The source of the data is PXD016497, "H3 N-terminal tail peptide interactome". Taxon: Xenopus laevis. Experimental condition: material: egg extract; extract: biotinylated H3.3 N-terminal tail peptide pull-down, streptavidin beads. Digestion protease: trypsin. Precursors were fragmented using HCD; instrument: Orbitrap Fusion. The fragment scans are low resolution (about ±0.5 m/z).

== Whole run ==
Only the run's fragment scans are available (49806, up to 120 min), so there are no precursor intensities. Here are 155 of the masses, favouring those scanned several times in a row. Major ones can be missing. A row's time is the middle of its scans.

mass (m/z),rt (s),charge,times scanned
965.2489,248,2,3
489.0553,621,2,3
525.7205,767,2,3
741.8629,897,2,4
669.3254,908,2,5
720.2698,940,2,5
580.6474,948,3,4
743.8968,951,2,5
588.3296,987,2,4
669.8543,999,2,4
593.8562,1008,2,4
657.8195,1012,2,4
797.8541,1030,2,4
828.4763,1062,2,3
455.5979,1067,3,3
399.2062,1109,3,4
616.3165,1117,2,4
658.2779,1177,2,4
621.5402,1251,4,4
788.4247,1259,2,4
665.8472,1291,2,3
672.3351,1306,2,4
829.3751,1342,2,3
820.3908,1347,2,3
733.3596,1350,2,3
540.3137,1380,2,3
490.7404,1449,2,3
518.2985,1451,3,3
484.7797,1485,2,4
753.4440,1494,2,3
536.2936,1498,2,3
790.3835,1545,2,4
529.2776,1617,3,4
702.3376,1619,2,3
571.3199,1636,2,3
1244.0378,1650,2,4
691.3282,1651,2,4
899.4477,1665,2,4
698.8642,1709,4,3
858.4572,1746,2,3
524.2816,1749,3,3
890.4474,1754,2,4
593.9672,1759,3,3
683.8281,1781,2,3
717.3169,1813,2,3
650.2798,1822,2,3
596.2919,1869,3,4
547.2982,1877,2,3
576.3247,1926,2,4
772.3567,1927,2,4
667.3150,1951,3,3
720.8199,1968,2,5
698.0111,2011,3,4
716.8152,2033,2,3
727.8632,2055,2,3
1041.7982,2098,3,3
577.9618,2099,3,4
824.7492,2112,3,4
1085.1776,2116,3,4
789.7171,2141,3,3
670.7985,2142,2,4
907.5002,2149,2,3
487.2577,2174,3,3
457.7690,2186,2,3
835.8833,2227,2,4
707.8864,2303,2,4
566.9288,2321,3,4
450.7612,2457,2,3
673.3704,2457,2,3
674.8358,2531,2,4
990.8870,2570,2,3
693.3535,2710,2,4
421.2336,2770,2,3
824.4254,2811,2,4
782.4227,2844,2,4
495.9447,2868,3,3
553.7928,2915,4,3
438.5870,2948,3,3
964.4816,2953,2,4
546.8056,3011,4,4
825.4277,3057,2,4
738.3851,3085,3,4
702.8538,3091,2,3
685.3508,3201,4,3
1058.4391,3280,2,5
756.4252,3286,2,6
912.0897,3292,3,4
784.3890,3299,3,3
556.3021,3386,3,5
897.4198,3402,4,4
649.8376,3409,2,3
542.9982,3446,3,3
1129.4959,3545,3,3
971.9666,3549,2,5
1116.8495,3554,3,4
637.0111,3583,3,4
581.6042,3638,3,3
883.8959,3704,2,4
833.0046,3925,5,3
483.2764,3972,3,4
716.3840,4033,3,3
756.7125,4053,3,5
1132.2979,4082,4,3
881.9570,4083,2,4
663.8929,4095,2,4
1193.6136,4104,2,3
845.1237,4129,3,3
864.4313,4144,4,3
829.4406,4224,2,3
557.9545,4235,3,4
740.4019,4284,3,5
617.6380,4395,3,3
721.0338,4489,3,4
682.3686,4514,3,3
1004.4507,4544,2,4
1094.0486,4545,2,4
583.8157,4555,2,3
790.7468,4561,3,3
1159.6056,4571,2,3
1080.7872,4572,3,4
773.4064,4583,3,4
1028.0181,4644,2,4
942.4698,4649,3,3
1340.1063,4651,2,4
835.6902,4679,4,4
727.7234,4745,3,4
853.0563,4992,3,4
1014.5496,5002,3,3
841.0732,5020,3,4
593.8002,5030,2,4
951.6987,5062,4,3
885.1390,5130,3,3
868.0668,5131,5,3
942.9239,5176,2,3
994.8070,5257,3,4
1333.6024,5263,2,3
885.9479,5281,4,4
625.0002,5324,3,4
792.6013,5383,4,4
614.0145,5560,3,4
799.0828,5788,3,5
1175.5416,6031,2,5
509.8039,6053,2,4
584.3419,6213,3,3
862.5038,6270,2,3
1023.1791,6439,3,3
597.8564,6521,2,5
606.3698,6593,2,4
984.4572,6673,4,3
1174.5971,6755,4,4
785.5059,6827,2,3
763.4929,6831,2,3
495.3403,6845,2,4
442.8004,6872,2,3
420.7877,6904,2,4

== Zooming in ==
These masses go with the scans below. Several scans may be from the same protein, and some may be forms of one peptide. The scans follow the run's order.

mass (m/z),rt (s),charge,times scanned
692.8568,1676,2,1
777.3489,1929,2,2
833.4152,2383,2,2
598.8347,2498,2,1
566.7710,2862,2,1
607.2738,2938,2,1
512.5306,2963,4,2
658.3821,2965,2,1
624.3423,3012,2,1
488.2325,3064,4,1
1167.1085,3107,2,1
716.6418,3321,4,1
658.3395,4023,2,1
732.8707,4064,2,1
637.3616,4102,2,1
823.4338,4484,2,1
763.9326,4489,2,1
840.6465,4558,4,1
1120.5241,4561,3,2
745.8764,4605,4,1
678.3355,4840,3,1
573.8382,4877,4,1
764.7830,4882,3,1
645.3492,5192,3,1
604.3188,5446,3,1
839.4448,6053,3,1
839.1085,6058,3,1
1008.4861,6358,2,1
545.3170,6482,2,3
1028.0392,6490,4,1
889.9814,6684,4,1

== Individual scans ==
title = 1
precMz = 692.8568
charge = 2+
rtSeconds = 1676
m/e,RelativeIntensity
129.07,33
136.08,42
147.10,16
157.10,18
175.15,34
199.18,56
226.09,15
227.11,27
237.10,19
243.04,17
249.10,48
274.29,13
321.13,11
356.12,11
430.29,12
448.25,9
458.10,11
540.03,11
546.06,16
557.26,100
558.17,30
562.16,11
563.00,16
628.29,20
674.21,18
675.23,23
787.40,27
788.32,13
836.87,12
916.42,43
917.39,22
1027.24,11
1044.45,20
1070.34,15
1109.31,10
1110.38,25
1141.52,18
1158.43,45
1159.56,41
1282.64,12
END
Peak labels:
- y1, 175.15
- y2, 274.29
- y5, 557.26
- y7, 787.40
- y8, 916.42
- y9, 1044.45
- y10, 1158.43
- b2, 227.11
- y1-18, 157.10
- y3-17, 356.12
- y10-17, 1141.52
- a2, 199.18
- y5 isotope, 558.17
- y7 isotope, 788.32
- y8 isotope, 917.39
- y10 isotope, 1159.56
ID: LINQEDDPSVVR
Probability: 99%
Source protein: Microtubule-associated protein 1S (LOC108713401, A0A1L8HXF7)

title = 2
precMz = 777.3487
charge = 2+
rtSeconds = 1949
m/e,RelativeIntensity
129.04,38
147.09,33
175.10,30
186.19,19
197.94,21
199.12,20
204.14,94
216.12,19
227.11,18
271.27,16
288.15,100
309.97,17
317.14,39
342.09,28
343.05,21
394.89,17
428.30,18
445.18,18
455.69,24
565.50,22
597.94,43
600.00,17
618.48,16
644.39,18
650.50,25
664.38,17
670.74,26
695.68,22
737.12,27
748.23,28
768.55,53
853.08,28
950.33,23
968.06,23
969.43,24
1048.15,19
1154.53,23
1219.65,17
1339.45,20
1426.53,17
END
Peak labels:
- y1, 147.09
- y2, 204.14
- y3, 317.14
- y4, 445.18
- y10^2, 597.94
- b2, 216.12
- y1-18, 129.04
- y2-18, 186.19
- y4-17, 428.30
- y8-18, 950.33
- b2-18, 197.94
- b4-18, 342.09
- p-18^2, 768.55
ID: QSSGPEDNM[Oxidation]FQIGK
Probability: 99%
Source protein: Activated RNA polymerase II transcriptional coactivator p15 (sub1.S, A0A1L8HRX1)

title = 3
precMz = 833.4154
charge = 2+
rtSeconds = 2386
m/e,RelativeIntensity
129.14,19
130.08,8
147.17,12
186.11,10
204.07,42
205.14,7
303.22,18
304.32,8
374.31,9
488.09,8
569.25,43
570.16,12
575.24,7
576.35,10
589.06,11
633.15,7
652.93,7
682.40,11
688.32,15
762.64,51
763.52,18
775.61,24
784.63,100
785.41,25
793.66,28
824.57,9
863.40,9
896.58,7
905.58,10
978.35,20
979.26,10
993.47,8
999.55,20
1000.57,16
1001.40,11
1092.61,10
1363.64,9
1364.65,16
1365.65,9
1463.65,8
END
Peak labels:
- y1, 147.17
- y2, 204.07
- y3, 303.22
- y4, 374.31
- y6, 575.24
- y7, 688.32
- y10, 999.55
- b7, 863.40
- b8, 978.35
- b12, 1363.64
- b12^2, 682.40
- y1-18, 129.14
- y2-18, 186.11
- b5-98, 569.25
- b9-98, 993.47
- b12-98^2, 633.15
- b13-98, 1364.65
- p-98^2, 784.63
- p-18^2, 824.57
- b5-98 isotope, 570.16
- b8 isotope, 979.26
- y10 isotope, 1000.57
- b13-98 isotope, 1365.65
ID: LRETS[Phospho]PVDISNAVGK
Probability: 80%
Next best: LRET[Phospho]SPVDISNAVGK, probability 15%
Too few site-determining ions to place the modification firmly.
Source protein: Ubiquitin-associated protein 2 isoform X1 (ubap2.S, A0A8J0U316)

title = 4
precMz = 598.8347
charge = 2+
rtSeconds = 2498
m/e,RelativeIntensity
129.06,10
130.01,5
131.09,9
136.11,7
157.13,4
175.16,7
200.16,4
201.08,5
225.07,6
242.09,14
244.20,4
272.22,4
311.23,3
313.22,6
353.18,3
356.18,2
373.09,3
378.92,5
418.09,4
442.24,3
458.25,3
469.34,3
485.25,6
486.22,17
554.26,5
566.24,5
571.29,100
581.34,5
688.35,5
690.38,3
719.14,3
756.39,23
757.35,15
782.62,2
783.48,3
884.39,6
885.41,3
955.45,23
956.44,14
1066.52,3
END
Peak labels:
- y1, 175.16
- y6, 756.39
- y6^2, 378.92
- y7, 884.39
- y8, 955.45
- b2, 242.09
- b3, 313.22
- y1-18, 157.13
- y9-17, 1066.52
- b2-17, 225.07
- y7 isotope, 885.41
- y8 isotope, 956.44
ID: LQAQPEELLR
Probability: 80%
Source protein: Cullin-9 (XELAEV_18026429mg, A0A974HIR8), if the peptide is right

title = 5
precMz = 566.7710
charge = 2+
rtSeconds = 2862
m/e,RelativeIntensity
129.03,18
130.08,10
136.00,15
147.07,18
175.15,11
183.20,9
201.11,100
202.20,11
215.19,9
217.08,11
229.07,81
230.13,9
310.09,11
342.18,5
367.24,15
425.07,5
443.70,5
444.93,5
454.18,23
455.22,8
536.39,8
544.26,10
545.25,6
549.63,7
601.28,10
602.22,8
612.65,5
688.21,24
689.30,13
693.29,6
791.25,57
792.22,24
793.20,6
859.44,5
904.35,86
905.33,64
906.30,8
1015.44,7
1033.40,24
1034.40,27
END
Peak labels:
- y1, 147.07
- y2, 310.09
- y3, 367.24
- y4, 454.18
- y5, 601.28
- y6, 688.21
- y7, 791.25
- y8, 904.35
- y9, 1033.40
- b2, 229.07
- b3, 342.18
- y1-18, 129.03
- y8-18^2, 443.70
- y9-18, 1015.44
- a2, 201.11
- immonium Y, 136.00
- y4 isotope, 455.22
- y6 isotope, 689.30
- y7 isotope, 792.22
- y8 isotope, 905.33
ID: VELCSFSGYK
Probability: 99%
Source protein: Large ribosomal subunit protein eL24 (rpl24.S, A0A1L8H8B8)

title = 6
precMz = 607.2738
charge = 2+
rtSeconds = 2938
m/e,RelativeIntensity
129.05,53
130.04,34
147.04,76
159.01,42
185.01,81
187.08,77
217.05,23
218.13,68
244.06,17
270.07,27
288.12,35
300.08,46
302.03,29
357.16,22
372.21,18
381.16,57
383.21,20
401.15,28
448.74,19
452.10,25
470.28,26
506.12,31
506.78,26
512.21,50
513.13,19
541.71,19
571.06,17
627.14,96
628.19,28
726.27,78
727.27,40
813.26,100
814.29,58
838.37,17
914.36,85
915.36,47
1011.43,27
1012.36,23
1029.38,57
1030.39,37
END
Peak labels:
- y1, 147.04
- y2, 218.13
- y3, 381.16
- y4, 512.21
- y5, 627.14
- y6, 726.27
- y7, 813.26
- y8, 914.36
- y9, 1029.38
- b2, 185.01
- b3, 300.08
- b4, 401.15
- y1-18, 129.05
- y8-18^2, 448.74
- y9-18, 1011.43
- y10-18^2, 541.71
- b4-18, 383.21
- y4 isotope, 513.13
- y5 isotope, 628.19
- y6 isotope, 727.27
- y7 isotope, 814.29
- y8 isotope, 915.36
- y9 isotope, 1030.39
ID: [Acetyl]-AADTSVDMYAK
Probability: 99%
Source protein: Thioredoxin domain-containing protein 9 (txndc9.L, Q7SYR8)

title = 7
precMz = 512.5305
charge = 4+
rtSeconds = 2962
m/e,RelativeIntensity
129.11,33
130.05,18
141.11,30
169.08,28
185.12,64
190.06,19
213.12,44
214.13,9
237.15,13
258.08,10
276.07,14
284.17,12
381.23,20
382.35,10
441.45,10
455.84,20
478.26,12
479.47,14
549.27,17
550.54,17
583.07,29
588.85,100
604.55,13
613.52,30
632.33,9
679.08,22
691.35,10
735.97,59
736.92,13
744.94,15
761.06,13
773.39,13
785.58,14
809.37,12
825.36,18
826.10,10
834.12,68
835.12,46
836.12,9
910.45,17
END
Peak labels:
- y2, 276.07
- y6, 773.39
- y7, 910.45
- y7^2, 455.84
- y10^2, 613.52
- y11^2, 679.08
- y12^2, 735.97
- y13^2, 785.58
- y14^2, 834.12
- y15^3, 588.85
- b2, 213.12
- b3, 284.17
- b4, 381.23
- b5, 478.26
- b7, 691.35
- y1-18, 129.11
- y2-18, 258.08
- a2, 185.12
- y9^2 or a6, 549.27
ID: VLAPPVNMESVHLRVEEK
Probability: 99%
Source protein: Coatomer subunit delta (XELAEV_18035401mg, A0A974HCE7)

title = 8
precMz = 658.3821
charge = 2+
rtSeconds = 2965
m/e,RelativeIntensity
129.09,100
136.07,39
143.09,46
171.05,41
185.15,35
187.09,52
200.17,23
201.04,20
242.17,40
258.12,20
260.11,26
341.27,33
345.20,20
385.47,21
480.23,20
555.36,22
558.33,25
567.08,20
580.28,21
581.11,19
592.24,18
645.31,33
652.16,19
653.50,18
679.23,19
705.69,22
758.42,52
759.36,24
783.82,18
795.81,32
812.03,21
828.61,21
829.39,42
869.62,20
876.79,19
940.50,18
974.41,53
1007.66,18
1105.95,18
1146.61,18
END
Peak labels:
- y2, 260.11
- y7, 645.31
- y8, 758.42
- y9, 829.39
- b2, 171.05
- b3, 258.12
- y1-18, 129.09
- y2-18, 242.17
- y10-17, 940.50
- a2, 143.09
- y6 or b6, 558.33
- y8 isotope, 759.36
ID: AVSTQALSGAGLLK
Probability: 99%
Source protein: a variant or close relative of Sorting nexin-1 (snx1.L, Q6NRS4)

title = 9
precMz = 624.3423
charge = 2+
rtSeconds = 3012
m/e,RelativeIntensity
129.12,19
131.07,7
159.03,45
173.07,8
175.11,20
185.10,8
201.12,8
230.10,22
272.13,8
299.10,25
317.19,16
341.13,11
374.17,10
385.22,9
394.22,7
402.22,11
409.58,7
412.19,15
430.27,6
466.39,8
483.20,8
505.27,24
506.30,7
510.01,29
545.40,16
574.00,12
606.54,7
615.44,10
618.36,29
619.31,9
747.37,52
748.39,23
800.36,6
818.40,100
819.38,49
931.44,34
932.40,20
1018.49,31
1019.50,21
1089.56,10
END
Peak labels:
- y1, 175.11
- y3, 374.17
- y4, 505.27
- y5, 618.36
- y6, 747.37
- y7, 818.40
- y7^2, 409.58
- y8, 931.44
- y8^2, 466.39
- y9, 1018.49
- y9^2, 510.01
- y10, 1089.56
- y10^2, 545.40
- y11^2, 574.00
- b2, 159.03
- b3, 230.10
- b4, 317.19
- b5, 430.27
- y7-18, 800.36
- b4-18, 299.10
- b5-18, 412.19
- b6-18, 483.20
- a2, 131.07
- a5, 402.22
- p-18^2, 615.44
- y4 isotope, 506.30
- y5 isotope, 619.31
- y6 isotope, 748.39
- y7 isotope, 819.38
- y8 isotope, 932.40
- y9 isotope, 1019.50
ID: TGASLAEIMAKR
Probability: 99%
Source protein: Large ribosomal subunit protein eL24 (rpl24.S, A0A1L8H8B8)

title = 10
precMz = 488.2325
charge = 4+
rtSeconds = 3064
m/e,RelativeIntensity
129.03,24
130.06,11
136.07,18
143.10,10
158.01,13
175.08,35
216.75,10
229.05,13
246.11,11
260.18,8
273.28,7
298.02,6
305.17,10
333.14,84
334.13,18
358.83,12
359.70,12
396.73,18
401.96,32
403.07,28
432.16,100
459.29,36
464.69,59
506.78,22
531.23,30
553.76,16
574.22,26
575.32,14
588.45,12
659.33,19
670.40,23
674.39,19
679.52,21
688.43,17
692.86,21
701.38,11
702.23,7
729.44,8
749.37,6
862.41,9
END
Peak labels:
- y4, 432.16
- y4^2, 216.75
- b3, 260.18
- b5^2, 273.28
- y1-18, 129.03
- a2, 175.08
ID: MAGVWGNNKM[Oxidation]AGVWGNNK
Probability: 85%
Source protein: Uncharacterized protein (XELAEV_18045981mg, A0A974BSQ7)

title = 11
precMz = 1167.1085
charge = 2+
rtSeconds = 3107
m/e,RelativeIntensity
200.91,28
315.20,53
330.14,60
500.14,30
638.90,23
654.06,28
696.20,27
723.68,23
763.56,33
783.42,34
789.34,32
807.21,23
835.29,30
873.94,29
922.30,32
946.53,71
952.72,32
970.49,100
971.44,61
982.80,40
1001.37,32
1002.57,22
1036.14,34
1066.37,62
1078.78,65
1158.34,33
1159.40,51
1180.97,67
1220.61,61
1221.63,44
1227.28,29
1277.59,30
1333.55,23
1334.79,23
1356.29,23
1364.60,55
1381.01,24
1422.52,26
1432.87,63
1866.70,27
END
Peak labels:
- y3, 315.20
- y5, 500.14
- y11, 970.49
- y13, 1220.61
- y14, 1333.55
- y15, 1432.87
- b2, 200.91
- b3, 330.14
- p-18^2, 1158.34
- y11 isotope, 971.44
- y13 isotope, 1221.63
ID: AEEISTAQAVIHLPGSASANAPAK
Probability: 90%
Source protein: Ubiquitin carboxyl-terminal hydrolase 10-A (usp10-a, Q2NL57)

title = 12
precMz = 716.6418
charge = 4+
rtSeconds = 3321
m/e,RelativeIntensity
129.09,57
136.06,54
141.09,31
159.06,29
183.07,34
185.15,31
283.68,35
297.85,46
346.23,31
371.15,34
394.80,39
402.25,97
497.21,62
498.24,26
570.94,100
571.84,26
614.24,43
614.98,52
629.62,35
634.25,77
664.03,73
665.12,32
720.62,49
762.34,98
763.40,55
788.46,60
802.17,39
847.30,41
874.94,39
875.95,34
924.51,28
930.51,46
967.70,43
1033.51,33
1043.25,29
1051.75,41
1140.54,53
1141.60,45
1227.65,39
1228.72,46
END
Peak labels:
- y4, 402.25
- y11, 1140.54
- y11^2, 570.94
- y12, 1227.65
- y13^2, 664.03
- y14^2, 720.62
- y15^2, 802.17
- y20^2, 1051.75
- b2, 159.06
- b5, 497.21
- b6^2, 297.85
- b7^2, 346.23
- b8, 762.34
- y1-18, 129.09
- y20-17^2, 1043.25
- y9 or b10, 930.51
- y18^2 or b19^2, 967.70
- immonium Y, 136.06
- b8 isotope, 763.40
- y11 isotope, 1141.60
ID: ASKPLPPAPASDEYLVSPITGEKIPASK
Probability: 99%
Source protein: Splicing factor 3A subunit 1 (sf3a1.L, Q6GPA9)

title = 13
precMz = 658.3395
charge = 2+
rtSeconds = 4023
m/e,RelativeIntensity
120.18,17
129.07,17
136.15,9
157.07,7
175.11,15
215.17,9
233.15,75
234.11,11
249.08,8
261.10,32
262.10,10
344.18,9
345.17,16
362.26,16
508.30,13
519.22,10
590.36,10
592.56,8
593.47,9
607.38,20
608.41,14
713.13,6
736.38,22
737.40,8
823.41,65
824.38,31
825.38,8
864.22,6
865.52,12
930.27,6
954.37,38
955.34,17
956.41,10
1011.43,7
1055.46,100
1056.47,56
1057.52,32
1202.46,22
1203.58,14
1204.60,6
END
Peak labels:
- y1, 175.11
- y3, 345.17
- y4, 508.30
- y5, 607.38
- y6, 736.38
- y7, 823.41
- y8, 954.37
- y9, 1055.46
- y10, 1202.46
- b2, 261.10
- b3, 362.26
- y1-18, 157.07
- y5-17, 590.36
- y9-18^2, 519.22
- b3-18, 344.18
- b9-17, 1011.43
- a2, 233.15
- immonium F, 120.18
- immonium Y, 136.15
- y6 isotope, 737.40
- y7 isotope, 824.38
- y8 isotope, 955.34
- y9 isotope, 1056.47
- y10 isotope, 1203.58
ID: IFTMSEVYGIR
Probability: 99%
Source protein: Importin 9 L homeolog isoform X1 (ipo9.L, A0A8J0UEZ2)

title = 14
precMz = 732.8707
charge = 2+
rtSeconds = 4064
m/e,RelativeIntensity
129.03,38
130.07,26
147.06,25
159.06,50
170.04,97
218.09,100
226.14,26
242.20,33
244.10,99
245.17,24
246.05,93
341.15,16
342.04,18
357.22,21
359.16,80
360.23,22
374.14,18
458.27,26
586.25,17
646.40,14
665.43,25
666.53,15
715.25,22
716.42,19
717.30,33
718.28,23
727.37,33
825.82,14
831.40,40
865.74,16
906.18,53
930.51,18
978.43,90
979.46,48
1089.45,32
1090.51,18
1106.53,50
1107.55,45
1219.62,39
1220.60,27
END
Peak labels:
- y1, 147.06
- y2, 244.10
- y3, 357.22
- y4, 458.27
- y5, 586.25
- y6, 717.30
- y7, 831.40
- y8, 978.43
- y9, 1106.53
- y10, 1219.62
- b2, 246.05
- b3, 359.16
- y1-18, 129.03
- y2-18, 226.14
- y9-17, 1089.45
- b3-18, 341.15
- b3-17, 342.04
- a2, 218.09
- b3 isotope, 360.23
- y8 isotope, 979.46
- y9-17 isotope, 1090.51
- y9 isotope, 1107.55
- y10 isotope, 1220.60
ID: NMLQFNMQTLPK
Probability: 99%
Source protein: Eukaryotic translation initiation factor 3 subunit D (eif3d, Q7ZTM9)

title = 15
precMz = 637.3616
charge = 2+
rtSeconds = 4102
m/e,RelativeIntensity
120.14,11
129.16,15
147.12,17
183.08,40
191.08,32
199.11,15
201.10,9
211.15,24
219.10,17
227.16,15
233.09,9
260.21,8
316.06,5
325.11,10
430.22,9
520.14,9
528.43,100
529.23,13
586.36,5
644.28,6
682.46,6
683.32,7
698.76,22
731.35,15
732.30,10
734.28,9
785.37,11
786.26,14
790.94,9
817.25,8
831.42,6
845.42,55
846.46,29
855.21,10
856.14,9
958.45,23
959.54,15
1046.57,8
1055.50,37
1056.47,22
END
Peak labels:
- y1, 147.12
- y2, 260.21
- y4, 430.22
- y6, 644.28
- y7, 731.35
- y8, 845.42
- y9, 958.45
- y10, 1055.50
- y10^2, 528.43
- b2, 219.10
- b3, 316.06
- b2-18, 201.10
- a2, 191.08
- immonium F, 120.14
- y8 isotope, 846.46
- y9 isotope, 959.54
- y10 isotope, 1056.47
ID: AFPLNSDVGILK
Probability: 99%
Source protein: Coatomer subunit delta (XELAEV_18035401mg, A0A974HCE7)

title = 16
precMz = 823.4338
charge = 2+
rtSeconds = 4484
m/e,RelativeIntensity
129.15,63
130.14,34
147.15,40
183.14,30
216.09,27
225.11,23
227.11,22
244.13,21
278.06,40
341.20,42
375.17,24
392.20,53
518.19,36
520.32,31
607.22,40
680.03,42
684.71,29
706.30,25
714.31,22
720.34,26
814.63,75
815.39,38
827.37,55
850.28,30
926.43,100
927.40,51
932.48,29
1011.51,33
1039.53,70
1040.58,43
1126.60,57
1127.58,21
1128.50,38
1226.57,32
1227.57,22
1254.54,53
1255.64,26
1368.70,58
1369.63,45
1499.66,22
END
Peak labels:
- y1, 147.15
- y2, 278.06
- y3, 392.20
- y5, 607.22
- y6, 720.34
- y8, 932.48
- y10, 1128.50
- b4, 518.19
- b6, 714.31
- b7, 827.37
- b8, 926.43
- b9, 1039.53
- b10, 1126.60
- b11, 1254.54
- b12, 1368.70
- b12^2, 684.71
- b13, 1499.66
- y1-18, 129.15
- y3-17, 375.17
- y4 or b9^2, 520.32
- p-18^2, 814.63
- b8 isotope, 927.40
- b9 isotope, 1040.58
- b10 isotope, 1127.58
- b11 isotope, 1255.64
- b12 isotope, 1369.63
ID: [Acetyl]-MMGRPVLVLSQNMK
Probability: 99%
Source protein: T-complex protein 1 subunit gamma (cct3, P50143)

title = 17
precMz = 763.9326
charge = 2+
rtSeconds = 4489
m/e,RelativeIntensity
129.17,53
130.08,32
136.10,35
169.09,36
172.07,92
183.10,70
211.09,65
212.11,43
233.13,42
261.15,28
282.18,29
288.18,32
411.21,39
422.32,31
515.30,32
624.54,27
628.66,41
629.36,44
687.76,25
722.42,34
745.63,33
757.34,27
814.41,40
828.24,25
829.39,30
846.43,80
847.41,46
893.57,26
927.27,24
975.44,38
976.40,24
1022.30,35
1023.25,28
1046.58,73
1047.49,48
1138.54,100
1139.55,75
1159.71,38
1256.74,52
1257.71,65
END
Peak labels:
- y3, 422.32
- y7, 846.43
- y8, 975.44
- y9, 1046.58
- y10, 1159.71
- y11, 1256.74
- y11^2, 629.36
- b2, 172.07
- y1-18, 129.17
- y7-17, 829.39
- y7 isotope, 847.41
- y8 isotope, 976.40
- y9 isotope, 1047.49
ID: GNVPLAEPTILFQK
Probability: 99%
Source protein: Microtubule-associated protein 1S (LOC108713401, A0A1L8HXF7)

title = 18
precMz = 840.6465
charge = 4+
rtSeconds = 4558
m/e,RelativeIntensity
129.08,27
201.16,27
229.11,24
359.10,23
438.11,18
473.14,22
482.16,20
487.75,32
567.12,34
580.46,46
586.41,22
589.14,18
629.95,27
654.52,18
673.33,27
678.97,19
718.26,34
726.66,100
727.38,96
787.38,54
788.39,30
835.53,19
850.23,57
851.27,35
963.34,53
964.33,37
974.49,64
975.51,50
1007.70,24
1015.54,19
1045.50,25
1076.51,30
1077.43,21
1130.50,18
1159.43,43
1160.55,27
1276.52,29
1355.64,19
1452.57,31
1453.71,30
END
Peak labels:
- y3, 359.10
- y5, 586.41
- y6, 673.33
- y7, 787.38
- y9, 1015.54
- y10, 1130.50
- y12, 1355.64
- y13, 1452.57
- b7, 850.23
- b8, 963.34
- b8^2, 482.16
- b9, 1076.51
- b10^2, 589.14
- b11, 1276.52
- b6-17, 718.26
- b10-18, 1159.43
- a1, 129.08
- y4 or b4, 473.14
- y11^2 or b11-18^2, 629.95
- y7 isotope, 788.39
- b7 isotope, 851.27
- b8 isotope, 964.33
- b9 isotope, 1077.43
- b10-18 isotope, 1160.55
- y13 isotope, 1453.71
ID: RDNSDFDLLTVSETANEPPQDEVNSLNSPR
Probability: 99%
Source protein: Eukaryotic translation initiation factor 3 subunit D (eif3d, Q7ZTM9)

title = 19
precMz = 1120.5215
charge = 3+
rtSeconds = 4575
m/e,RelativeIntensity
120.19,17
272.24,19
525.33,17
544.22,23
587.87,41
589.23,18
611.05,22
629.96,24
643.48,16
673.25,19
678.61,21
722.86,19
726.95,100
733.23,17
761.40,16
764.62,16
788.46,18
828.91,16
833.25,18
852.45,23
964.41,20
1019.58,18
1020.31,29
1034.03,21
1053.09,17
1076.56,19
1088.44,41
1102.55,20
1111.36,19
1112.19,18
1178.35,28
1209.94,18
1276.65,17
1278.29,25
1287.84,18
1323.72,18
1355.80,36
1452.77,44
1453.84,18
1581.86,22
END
Same neutral mass as scan 18, at another charge and at about the same time. Recurring here: scan 18's b9, b10^2, b11, y12 and y13.
Peak labels:
- y12, 1355.80
- y12^2, 678.61
- y13, 1452.77
- y13^2, 726.95
- y14, 1581.86
- b9, 1076.56
- b10^2, 589.23
- b11, 1276.65
- b15^2, 833.25
- b23-18^2, 1278.29
- y2 or b2, 272.24
- y11^2 or b11-18^2, 629.96
- immonium F, 120.19
- y13 isotope, 1453.84
ID: RDNSDFDLLTVSETANEPPQDEVNSLNSPR
Probability: 90%
Source protein: Eukaryotic translation initiation factor 3 subunit D (eif3d, Q7ZTM9)

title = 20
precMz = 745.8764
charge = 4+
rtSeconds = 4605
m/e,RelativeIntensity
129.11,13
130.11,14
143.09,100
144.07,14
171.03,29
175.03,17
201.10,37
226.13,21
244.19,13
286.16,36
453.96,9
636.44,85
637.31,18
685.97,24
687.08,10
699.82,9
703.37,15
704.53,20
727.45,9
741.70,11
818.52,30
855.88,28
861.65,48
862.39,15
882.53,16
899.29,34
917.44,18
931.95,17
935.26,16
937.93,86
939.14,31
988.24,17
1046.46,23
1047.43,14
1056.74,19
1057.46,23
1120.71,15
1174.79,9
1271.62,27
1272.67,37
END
Peak labels:
- y1, 175.03
- y5, 703.37
- y7, 917.44
- y8, 1046.46
- y10, 1271.62
- y10^2, 636.44
- y11^2, 685.97
- y16^2, 988.24
- y17^2, 1056.74
- y18^2, 1120.71
- y21^3, 861.65
- y22^3, 899.29
- b2, 171.03
- b3, 286.16
- a2, 143.09
- y20^3 or y6, 818.52
- y8 isotope, 1047.43
ID: GLDIENVQHVINYDVPKEVDEYVHR
Probability: 99%
Source protein: Probable ATP-dependent RNA helicase DDX4 (ddx4, Q91372)

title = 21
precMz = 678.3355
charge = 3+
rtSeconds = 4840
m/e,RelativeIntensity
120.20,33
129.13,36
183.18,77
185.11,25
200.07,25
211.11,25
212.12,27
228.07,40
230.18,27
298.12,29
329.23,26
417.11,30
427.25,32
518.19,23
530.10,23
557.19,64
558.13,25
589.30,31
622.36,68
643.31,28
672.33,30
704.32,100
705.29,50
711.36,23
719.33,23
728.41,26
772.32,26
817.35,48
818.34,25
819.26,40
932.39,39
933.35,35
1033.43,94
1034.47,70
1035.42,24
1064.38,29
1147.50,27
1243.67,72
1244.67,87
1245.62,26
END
Peak labels:
- y5, 557.19
- y6, 704.32
- y7, 817.35
- y8, 932.39
- y9, 1033.43
- y11, 1243.67
- y11^2, 622.36
- b2, 200.07
- b3-17, 298.12
- b7-18, 772.32
- p-18^3, 672.33
- immonium F, 120.20
- y5 isotope, 558.13
- y6 isotope, 705.29
- y7 isotope, 818.34
- y9 isotope, 1034.47
ID: QADFVQTPITDIFGGHMR
Probability: 90%
Source protein: Ubiquitin carboxyl-terminal hydrolase 10-A (usp10-a, Q2NL57) (or a close relative)

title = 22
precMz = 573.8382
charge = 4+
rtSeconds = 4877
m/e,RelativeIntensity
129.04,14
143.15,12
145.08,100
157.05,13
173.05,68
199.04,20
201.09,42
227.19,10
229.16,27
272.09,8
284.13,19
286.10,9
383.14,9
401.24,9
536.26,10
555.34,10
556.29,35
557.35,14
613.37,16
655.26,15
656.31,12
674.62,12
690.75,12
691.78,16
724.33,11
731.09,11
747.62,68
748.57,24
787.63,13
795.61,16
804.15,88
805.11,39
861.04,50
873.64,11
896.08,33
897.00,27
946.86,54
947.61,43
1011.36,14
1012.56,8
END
Peak labels:
- y5, 556.29
- y6, 655.26
- y12^2, 690.75
- y13^2, 747.62
- y14^2, 804.15
- y16^2, 896.08
- y17^2, 946.86
- y18^2, 1011.36
- y18^3, 674.62
- y20^3, 731.09
- b2, 173.05
- b3, 272.09
- b4, 401.24
- b4^2, 201.09
- y1-18, 129.04
- b4-18, 383.14
- b6-18, 555.34
- a2, 145.08
- y5 isotope, 557.35
ID: TAVETAILLLRIDDIVSGHKK
Probability: 99%
Source protein: T-complex protein 1 subunit gamma (cct3, P50143)

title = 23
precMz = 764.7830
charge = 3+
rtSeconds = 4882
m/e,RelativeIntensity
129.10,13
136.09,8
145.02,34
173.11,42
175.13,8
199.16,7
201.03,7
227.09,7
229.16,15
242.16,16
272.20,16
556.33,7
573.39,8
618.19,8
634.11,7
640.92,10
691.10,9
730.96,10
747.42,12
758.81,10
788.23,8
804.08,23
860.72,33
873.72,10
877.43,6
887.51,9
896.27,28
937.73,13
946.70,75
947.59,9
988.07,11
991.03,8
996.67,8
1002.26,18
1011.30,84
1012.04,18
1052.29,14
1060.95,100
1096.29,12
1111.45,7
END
Same neutral mass as scan 22, at another charge and at about the same time. Recurring here: that scan's b2, b3, y12^2, y13^2, y14^2, y16^2, y17^2 and y18^2.
Peak labels:
- y10, 1111.45
- y12^2, 691.10
- y13^2, 747.42
- y14^2, 804.08
- y15^2, 860.72
- y16^2, 896.27
- y17^2, 946.70
- y18^2, 1011.30
- y19^2, 1060.95
- y20^2, 1096.29
- b2, 173.11
- b3, 272.20
- b6, 573.39
- y1-18, 129.10
- y17-18^2, 937.73
- y18-18^2, 1002.26
- a2, 145.02
- y16-17^2 or y16-18^2, 887.51
- p-18^3, 758.81
ID: TAVETAILLLRIDDIVSGHKK
Probability: 99%
Source protein: T-complex protein 1 subunit gamma (cct3, P50143)

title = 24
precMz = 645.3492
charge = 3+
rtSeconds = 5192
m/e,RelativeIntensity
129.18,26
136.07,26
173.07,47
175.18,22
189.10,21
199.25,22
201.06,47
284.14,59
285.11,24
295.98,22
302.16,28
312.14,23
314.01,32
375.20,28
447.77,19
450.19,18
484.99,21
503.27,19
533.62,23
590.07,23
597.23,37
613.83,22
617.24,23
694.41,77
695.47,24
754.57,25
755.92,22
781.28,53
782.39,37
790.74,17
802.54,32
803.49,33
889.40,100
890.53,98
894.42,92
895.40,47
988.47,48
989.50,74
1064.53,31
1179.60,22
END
Peak labels:
- y1, 175.18
- y5, 597.23
- y6, 694.41
- y7, 781.28
- y8, 894.42
- y8^2, 447.77
- y10, 1064.53
- y11^2, 590.07
- y14^2, 754.57
- y14^3, 503.27
- b2, 201.06
- b3, 314.01
- a2, 173.07
- y6 isotope, 695.47
- y8 isotope, 895.40
ID: EALLDTLNGILSPGHEVR
Probability: 99%
Source protein: Importin 9 L homeolog isoform X1 (ipo9.L, A0A8J0UEZ2)

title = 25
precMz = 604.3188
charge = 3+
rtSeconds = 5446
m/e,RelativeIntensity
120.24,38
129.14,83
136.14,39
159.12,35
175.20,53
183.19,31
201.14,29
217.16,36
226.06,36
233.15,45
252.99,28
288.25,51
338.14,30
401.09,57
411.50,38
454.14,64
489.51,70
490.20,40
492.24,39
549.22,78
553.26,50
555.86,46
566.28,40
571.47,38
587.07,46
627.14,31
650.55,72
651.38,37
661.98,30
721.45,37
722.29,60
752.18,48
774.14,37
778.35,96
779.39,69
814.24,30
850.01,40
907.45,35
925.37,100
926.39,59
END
Peak labels: no assignments
ID: unidentified

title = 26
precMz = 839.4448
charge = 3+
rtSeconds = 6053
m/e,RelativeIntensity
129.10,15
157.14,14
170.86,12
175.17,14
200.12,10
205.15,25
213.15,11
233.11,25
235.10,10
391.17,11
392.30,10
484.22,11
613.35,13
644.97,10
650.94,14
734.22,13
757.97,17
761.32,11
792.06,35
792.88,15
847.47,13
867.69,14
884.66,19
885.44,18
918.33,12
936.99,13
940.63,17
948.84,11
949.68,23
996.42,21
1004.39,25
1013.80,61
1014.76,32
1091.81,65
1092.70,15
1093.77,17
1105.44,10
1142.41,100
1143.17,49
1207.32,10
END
Peak labels:
- y1, 175.17
- y4, 484.22
- y5, 613.35
- y9, 996.42
- y14^2, 792.06
- y16^2, 948.84
- y17^2, 1013.80
- y19^2, 1091.81
- y20^2, 1142.41
- b2, 233.11
- b4, 391.17
- y1-18, 157.14
- a2, 205.15
ID: TMTGVEQWPYRAVAQALEVIPR as its M+1 isotope
Probability: 99%
Source protein: T-complex protein 1 subunit gamma (cct3, P50143)

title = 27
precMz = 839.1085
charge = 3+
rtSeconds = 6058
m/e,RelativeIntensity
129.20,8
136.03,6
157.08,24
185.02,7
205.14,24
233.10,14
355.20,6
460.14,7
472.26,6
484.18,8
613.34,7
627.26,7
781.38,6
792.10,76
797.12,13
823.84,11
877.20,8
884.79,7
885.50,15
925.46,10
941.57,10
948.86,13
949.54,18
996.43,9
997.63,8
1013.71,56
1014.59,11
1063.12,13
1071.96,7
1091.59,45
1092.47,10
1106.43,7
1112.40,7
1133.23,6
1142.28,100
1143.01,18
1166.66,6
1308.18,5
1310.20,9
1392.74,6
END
Peak labels:
- y4, 484.18
- y5, 613.34
- y8, 925.46
- y9, 996.43
- y11, 1166.66
- y14^2, 792.10
- y15^2, 884.79
- y16^2, 948.86
- y17^2, 1013.71
- y18^2, 1063.12
- y19^2, 1091.59
- y20^2, 1142.28
- b2, 233.10
- y1-18, 157.08
- y20-18^2, 1133.23
- immonium Y, 136.03
ID: TMTGVEQWPYRAVAQALEVIPR
Probability: 99%
Source protein: T-complex protein 1 subunit gamma (cct3, P50143)

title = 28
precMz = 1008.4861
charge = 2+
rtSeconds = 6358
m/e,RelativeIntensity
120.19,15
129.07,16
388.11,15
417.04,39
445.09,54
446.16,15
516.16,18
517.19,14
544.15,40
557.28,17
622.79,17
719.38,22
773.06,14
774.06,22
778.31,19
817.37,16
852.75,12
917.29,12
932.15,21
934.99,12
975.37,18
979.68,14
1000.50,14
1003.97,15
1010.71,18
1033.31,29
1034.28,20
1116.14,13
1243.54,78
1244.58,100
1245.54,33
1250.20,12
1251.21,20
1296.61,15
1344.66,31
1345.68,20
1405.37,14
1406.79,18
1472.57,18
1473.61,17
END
Relative to scan 21, this peptide measures about 17.03 Da lighter. The peaks in common include scan 21's y5, y7, y8, y9 and y11.
Peak labels:
- y5, 557.28
- y7, 817.37
- y8, 932.15
- y9, 1033.31
- y11, 1243.54
- y12, 1344.66
- y13, 1472.57
- y16^2, 917.29
- b4, 445.09
- b5, 544.15
- b7, 773.06
- a4, 417.04
- a5, 516.16
- immonium F, 120.19
- b4 isotope, 446.16
- y9 isotope, 1034.28
- y12 isotope, 1345.68
- y13 isotope, 1473.61
ID: [Gln->pyro-Glu]-QADFVQTPITDIFGGHMR
Probability: 99%
Source protein: Ubiquitin carboxyl-terminal hydrolase 10-A (usp10-a, Q2NL57) (or a close relative)

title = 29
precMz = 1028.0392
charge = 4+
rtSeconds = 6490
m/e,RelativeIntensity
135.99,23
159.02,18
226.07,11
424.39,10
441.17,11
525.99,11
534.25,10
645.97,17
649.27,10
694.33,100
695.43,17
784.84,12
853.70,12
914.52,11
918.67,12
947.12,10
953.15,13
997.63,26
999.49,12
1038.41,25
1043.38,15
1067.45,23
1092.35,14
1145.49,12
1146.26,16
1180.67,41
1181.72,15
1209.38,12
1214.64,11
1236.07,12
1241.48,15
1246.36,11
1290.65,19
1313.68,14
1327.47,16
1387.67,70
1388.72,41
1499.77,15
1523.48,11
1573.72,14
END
Peak labels:
- y12, 1290.65
- y12^2, 645.97
- y13, 1387.67
- y13^2, 694.33
- y15, 1573.72
- y28^3, 1038.41
- b4, 441.17
- b9, 997.63
- b18^2, 999.49
- b20^2, 1145.49
- immonium Y, 135.99
- y13 isotope, 1388.72
ID: LQAQVVQETIIPKEPPPEYEFVADPPSISAFDLDVVK
Probability: 60%
Source protein: Splicing factor 3A subunit 1 (sf3a1.L, Q6GPA9), if the peptide is right

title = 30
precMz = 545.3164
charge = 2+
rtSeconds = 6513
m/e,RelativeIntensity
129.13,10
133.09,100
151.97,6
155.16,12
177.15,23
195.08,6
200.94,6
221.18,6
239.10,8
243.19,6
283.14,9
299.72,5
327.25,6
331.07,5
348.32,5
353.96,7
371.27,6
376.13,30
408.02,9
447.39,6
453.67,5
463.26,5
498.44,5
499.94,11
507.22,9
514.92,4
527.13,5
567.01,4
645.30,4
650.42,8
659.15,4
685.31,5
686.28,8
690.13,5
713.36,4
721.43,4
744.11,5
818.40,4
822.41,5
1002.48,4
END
Peak labels: no assignments
ID: no peptide assigned

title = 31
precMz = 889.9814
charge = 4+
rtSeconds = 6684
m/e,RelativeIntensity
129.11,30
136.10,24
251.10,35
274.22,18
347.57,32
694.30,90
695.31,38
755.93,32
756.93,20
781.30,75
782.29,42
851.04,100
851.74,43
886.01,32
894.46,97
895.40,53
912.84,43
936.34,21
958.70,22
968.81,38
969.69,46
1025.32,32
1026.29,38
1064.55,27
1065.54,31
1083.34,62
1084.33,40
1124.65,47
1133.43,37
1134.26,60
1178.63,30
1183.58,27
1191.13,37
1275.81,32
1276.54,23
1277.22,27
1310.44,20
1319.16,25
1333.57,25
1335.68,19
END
Relative to scan 24, this peptide measures about 1622.87 Da heavier. Recurring here: scan 24's y6, y7, y8 and y10.
Peak labels:
- y2, 274.22
- y6, 694.30
- y7, 781.30
- y8, 894.46
- y10, 1064.55
- y11, 1178.63
- b2, 251.10
- b18^2, 912.84
- b19^2, 968.81
- b20^2, 1025.32
- b21^2, 1083.34
- b22^2, 1133.43
- b25^2, 1275.81
- b25^3, 851.04
- y18-18^2, 958.70
- b22-18^2, 1124.65
- y6 isotope, 695.31
- y7 isotope, 782.29
- y8 isotope, 895.40
ID: [Acetyl]-AHPQQGGLPAVQAGLREALLDTLNGILSPGHEVR
Probability: 90%
Source protein: a variant or close relative of Importin 9 L homeolog isoform X1 (ipo9.L, A0A8J0UEZ2)

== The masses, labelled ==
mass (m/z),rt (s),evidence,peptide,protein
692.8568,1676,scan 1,LINQEDDPSVVR,Microtubule-associated protein 1S (A0A1L8HXF7)
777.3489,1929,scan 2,QSSGPEDNM[Oxidation]FQIGK,sub1.S
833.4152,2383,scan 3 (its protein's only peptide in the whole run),LRETS[Phospho]PVDISNAVGK (site uncertain),ubap2.S (rests on one peptide)
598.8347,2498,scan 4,LQAQPEELLR (uncertain),"Cullin-9 (A0A974HIR8), if the peptide is right"
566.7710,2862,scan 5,VELCSFSGYK,rpl24.S
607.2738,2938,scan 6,[Acetyl]-AADTSVDMYAK,txndc9.L
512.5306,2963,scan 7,VLAPPVNMESVHLRVEEK,Coatomer subunit delta (A0A974HCE7)
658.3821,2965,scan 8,AVSTQALSGAGLLK,a variant or close relative of snx1.L
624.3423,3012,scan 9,TGASLAEIMAKR,rpl24.S
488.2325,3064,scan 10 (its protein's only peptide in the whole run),MAGVWGNNKM[Oxidation]AGVWGNNK,Uncharacterized protein (A0A974BSQ7) (rests on one peptide)
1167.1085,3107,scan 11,AEEISTAQAVIHLPGSASANAPAK,usp10-a
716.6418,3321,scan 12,ASKPLPPAPASDEYLVSPITGEKIPASK,sf3a1.L
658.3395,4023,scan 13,IFTMSEVYGIR,ipo9.L
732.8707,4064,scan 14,NMLQFNMQTLPK,eif3d
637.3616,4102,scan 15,AFPLNSDVGILK,Coatomer subunit delta (A0A974HCE7)
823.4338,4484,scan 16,[Acetyl]-MMGRPVLVLSQNMK,cct3
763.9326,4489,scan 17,GNVPLAEPTILFQK,Microtubule-associated protein 1S (A0A1L8HXF7)
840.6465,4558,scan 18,RDNSDFDLLTVSETANEPPQDEVNSLNSPR,eif3d
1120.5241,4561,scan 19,RDNSDFDLLTVSETANEPPQDEVNSLNSPR,eif3d
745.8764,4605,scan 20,GLDIENVQHVINYDVPKEVDEYVHR,ddx4
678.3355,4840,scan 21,QADFVQTPITDIFGGHMR,usp10-a (or a close relative)
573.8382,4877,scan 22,TAVETAILLLRIDDIVSGHKK,cct3
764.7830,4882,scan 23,TAVETAILLLRIDDIVSGHKK,cct3
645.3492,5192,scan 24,EALLDTLNGILSPGHEVR,ipo9.L
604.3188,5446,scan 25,not assigned,-
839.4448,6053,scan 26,TMTGVEQWPYRAVAQALEVIPR as its M+1 isotope,cct3
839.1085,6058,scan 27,TMTGVEQWPYRAVAQALEVIPR,cct3
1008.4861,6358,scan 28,[Gln->pyro-Glu]-QADFVQTPITDIFGGHMR,usp10-a (or a close relative)
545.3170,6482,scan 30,not assigned,-
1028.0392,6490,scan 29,LQAQVVQETIIPKEPPPEYEFVADPPSISAFDLDVVK (uncertain),"sf3a1.L, if the peptide is right"
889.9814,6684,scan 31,[Acetyl]-AHPQQGGLPAVQAGLREALLDTLNGILSPGHEVR,a variant or close relative of ipo9.L

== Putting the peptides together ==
- Scans 1 and 17: 2 peptides of Microtubule-associated protein 1S (LOC108713401, A0A1L8HXF7). These scans cover residues 341-352 and 377-390 of its 1315 residues.
- Scans 5 and 9: 2 peptides of Large ribosomal subunit protein eL24 (rpl24.S, A0A1L8H8B8). These scans cover residues 3-12 and 83-94 of its 155 residues.
- Scans 7 and 15: 2 peptides of Coatomer subunit delta (XELAEV_18035401mg, A0A974HCE7). These scans cover residues 267-284 and 355-366 of its 514 residues.
- Scans 11, 21 and 28: 2 peptides of Ubiquitin carboxyl-terminal hydrolase 10-A (usp10-a, Q2NL57). These scans cover residues 310-333 and 587-604 of its 791 residues. 1 of the peptides could also come from a close relative.
- Scans 13, 24 and 31: 3 peptides of Importin 9 L homeolog isoform X1 (ipo9.L, A0A8J0UEZ2) or of its close relatives.
- Scans 14, 18 and 19: 2 peptides of Eukaryotic translation initiation factor 3 subunit D (eif3d, Q7ZTM9). These scans cover residues 113-124 and 284-313 of its 550 residues.
- Scans 16, 22, 23, 26 and 27: 3 peptides of T-complex protein 1 subunit gamma (cct3, P50143). These scans cover residues 1-14, 427-448 and 507-527 of its 547 residues.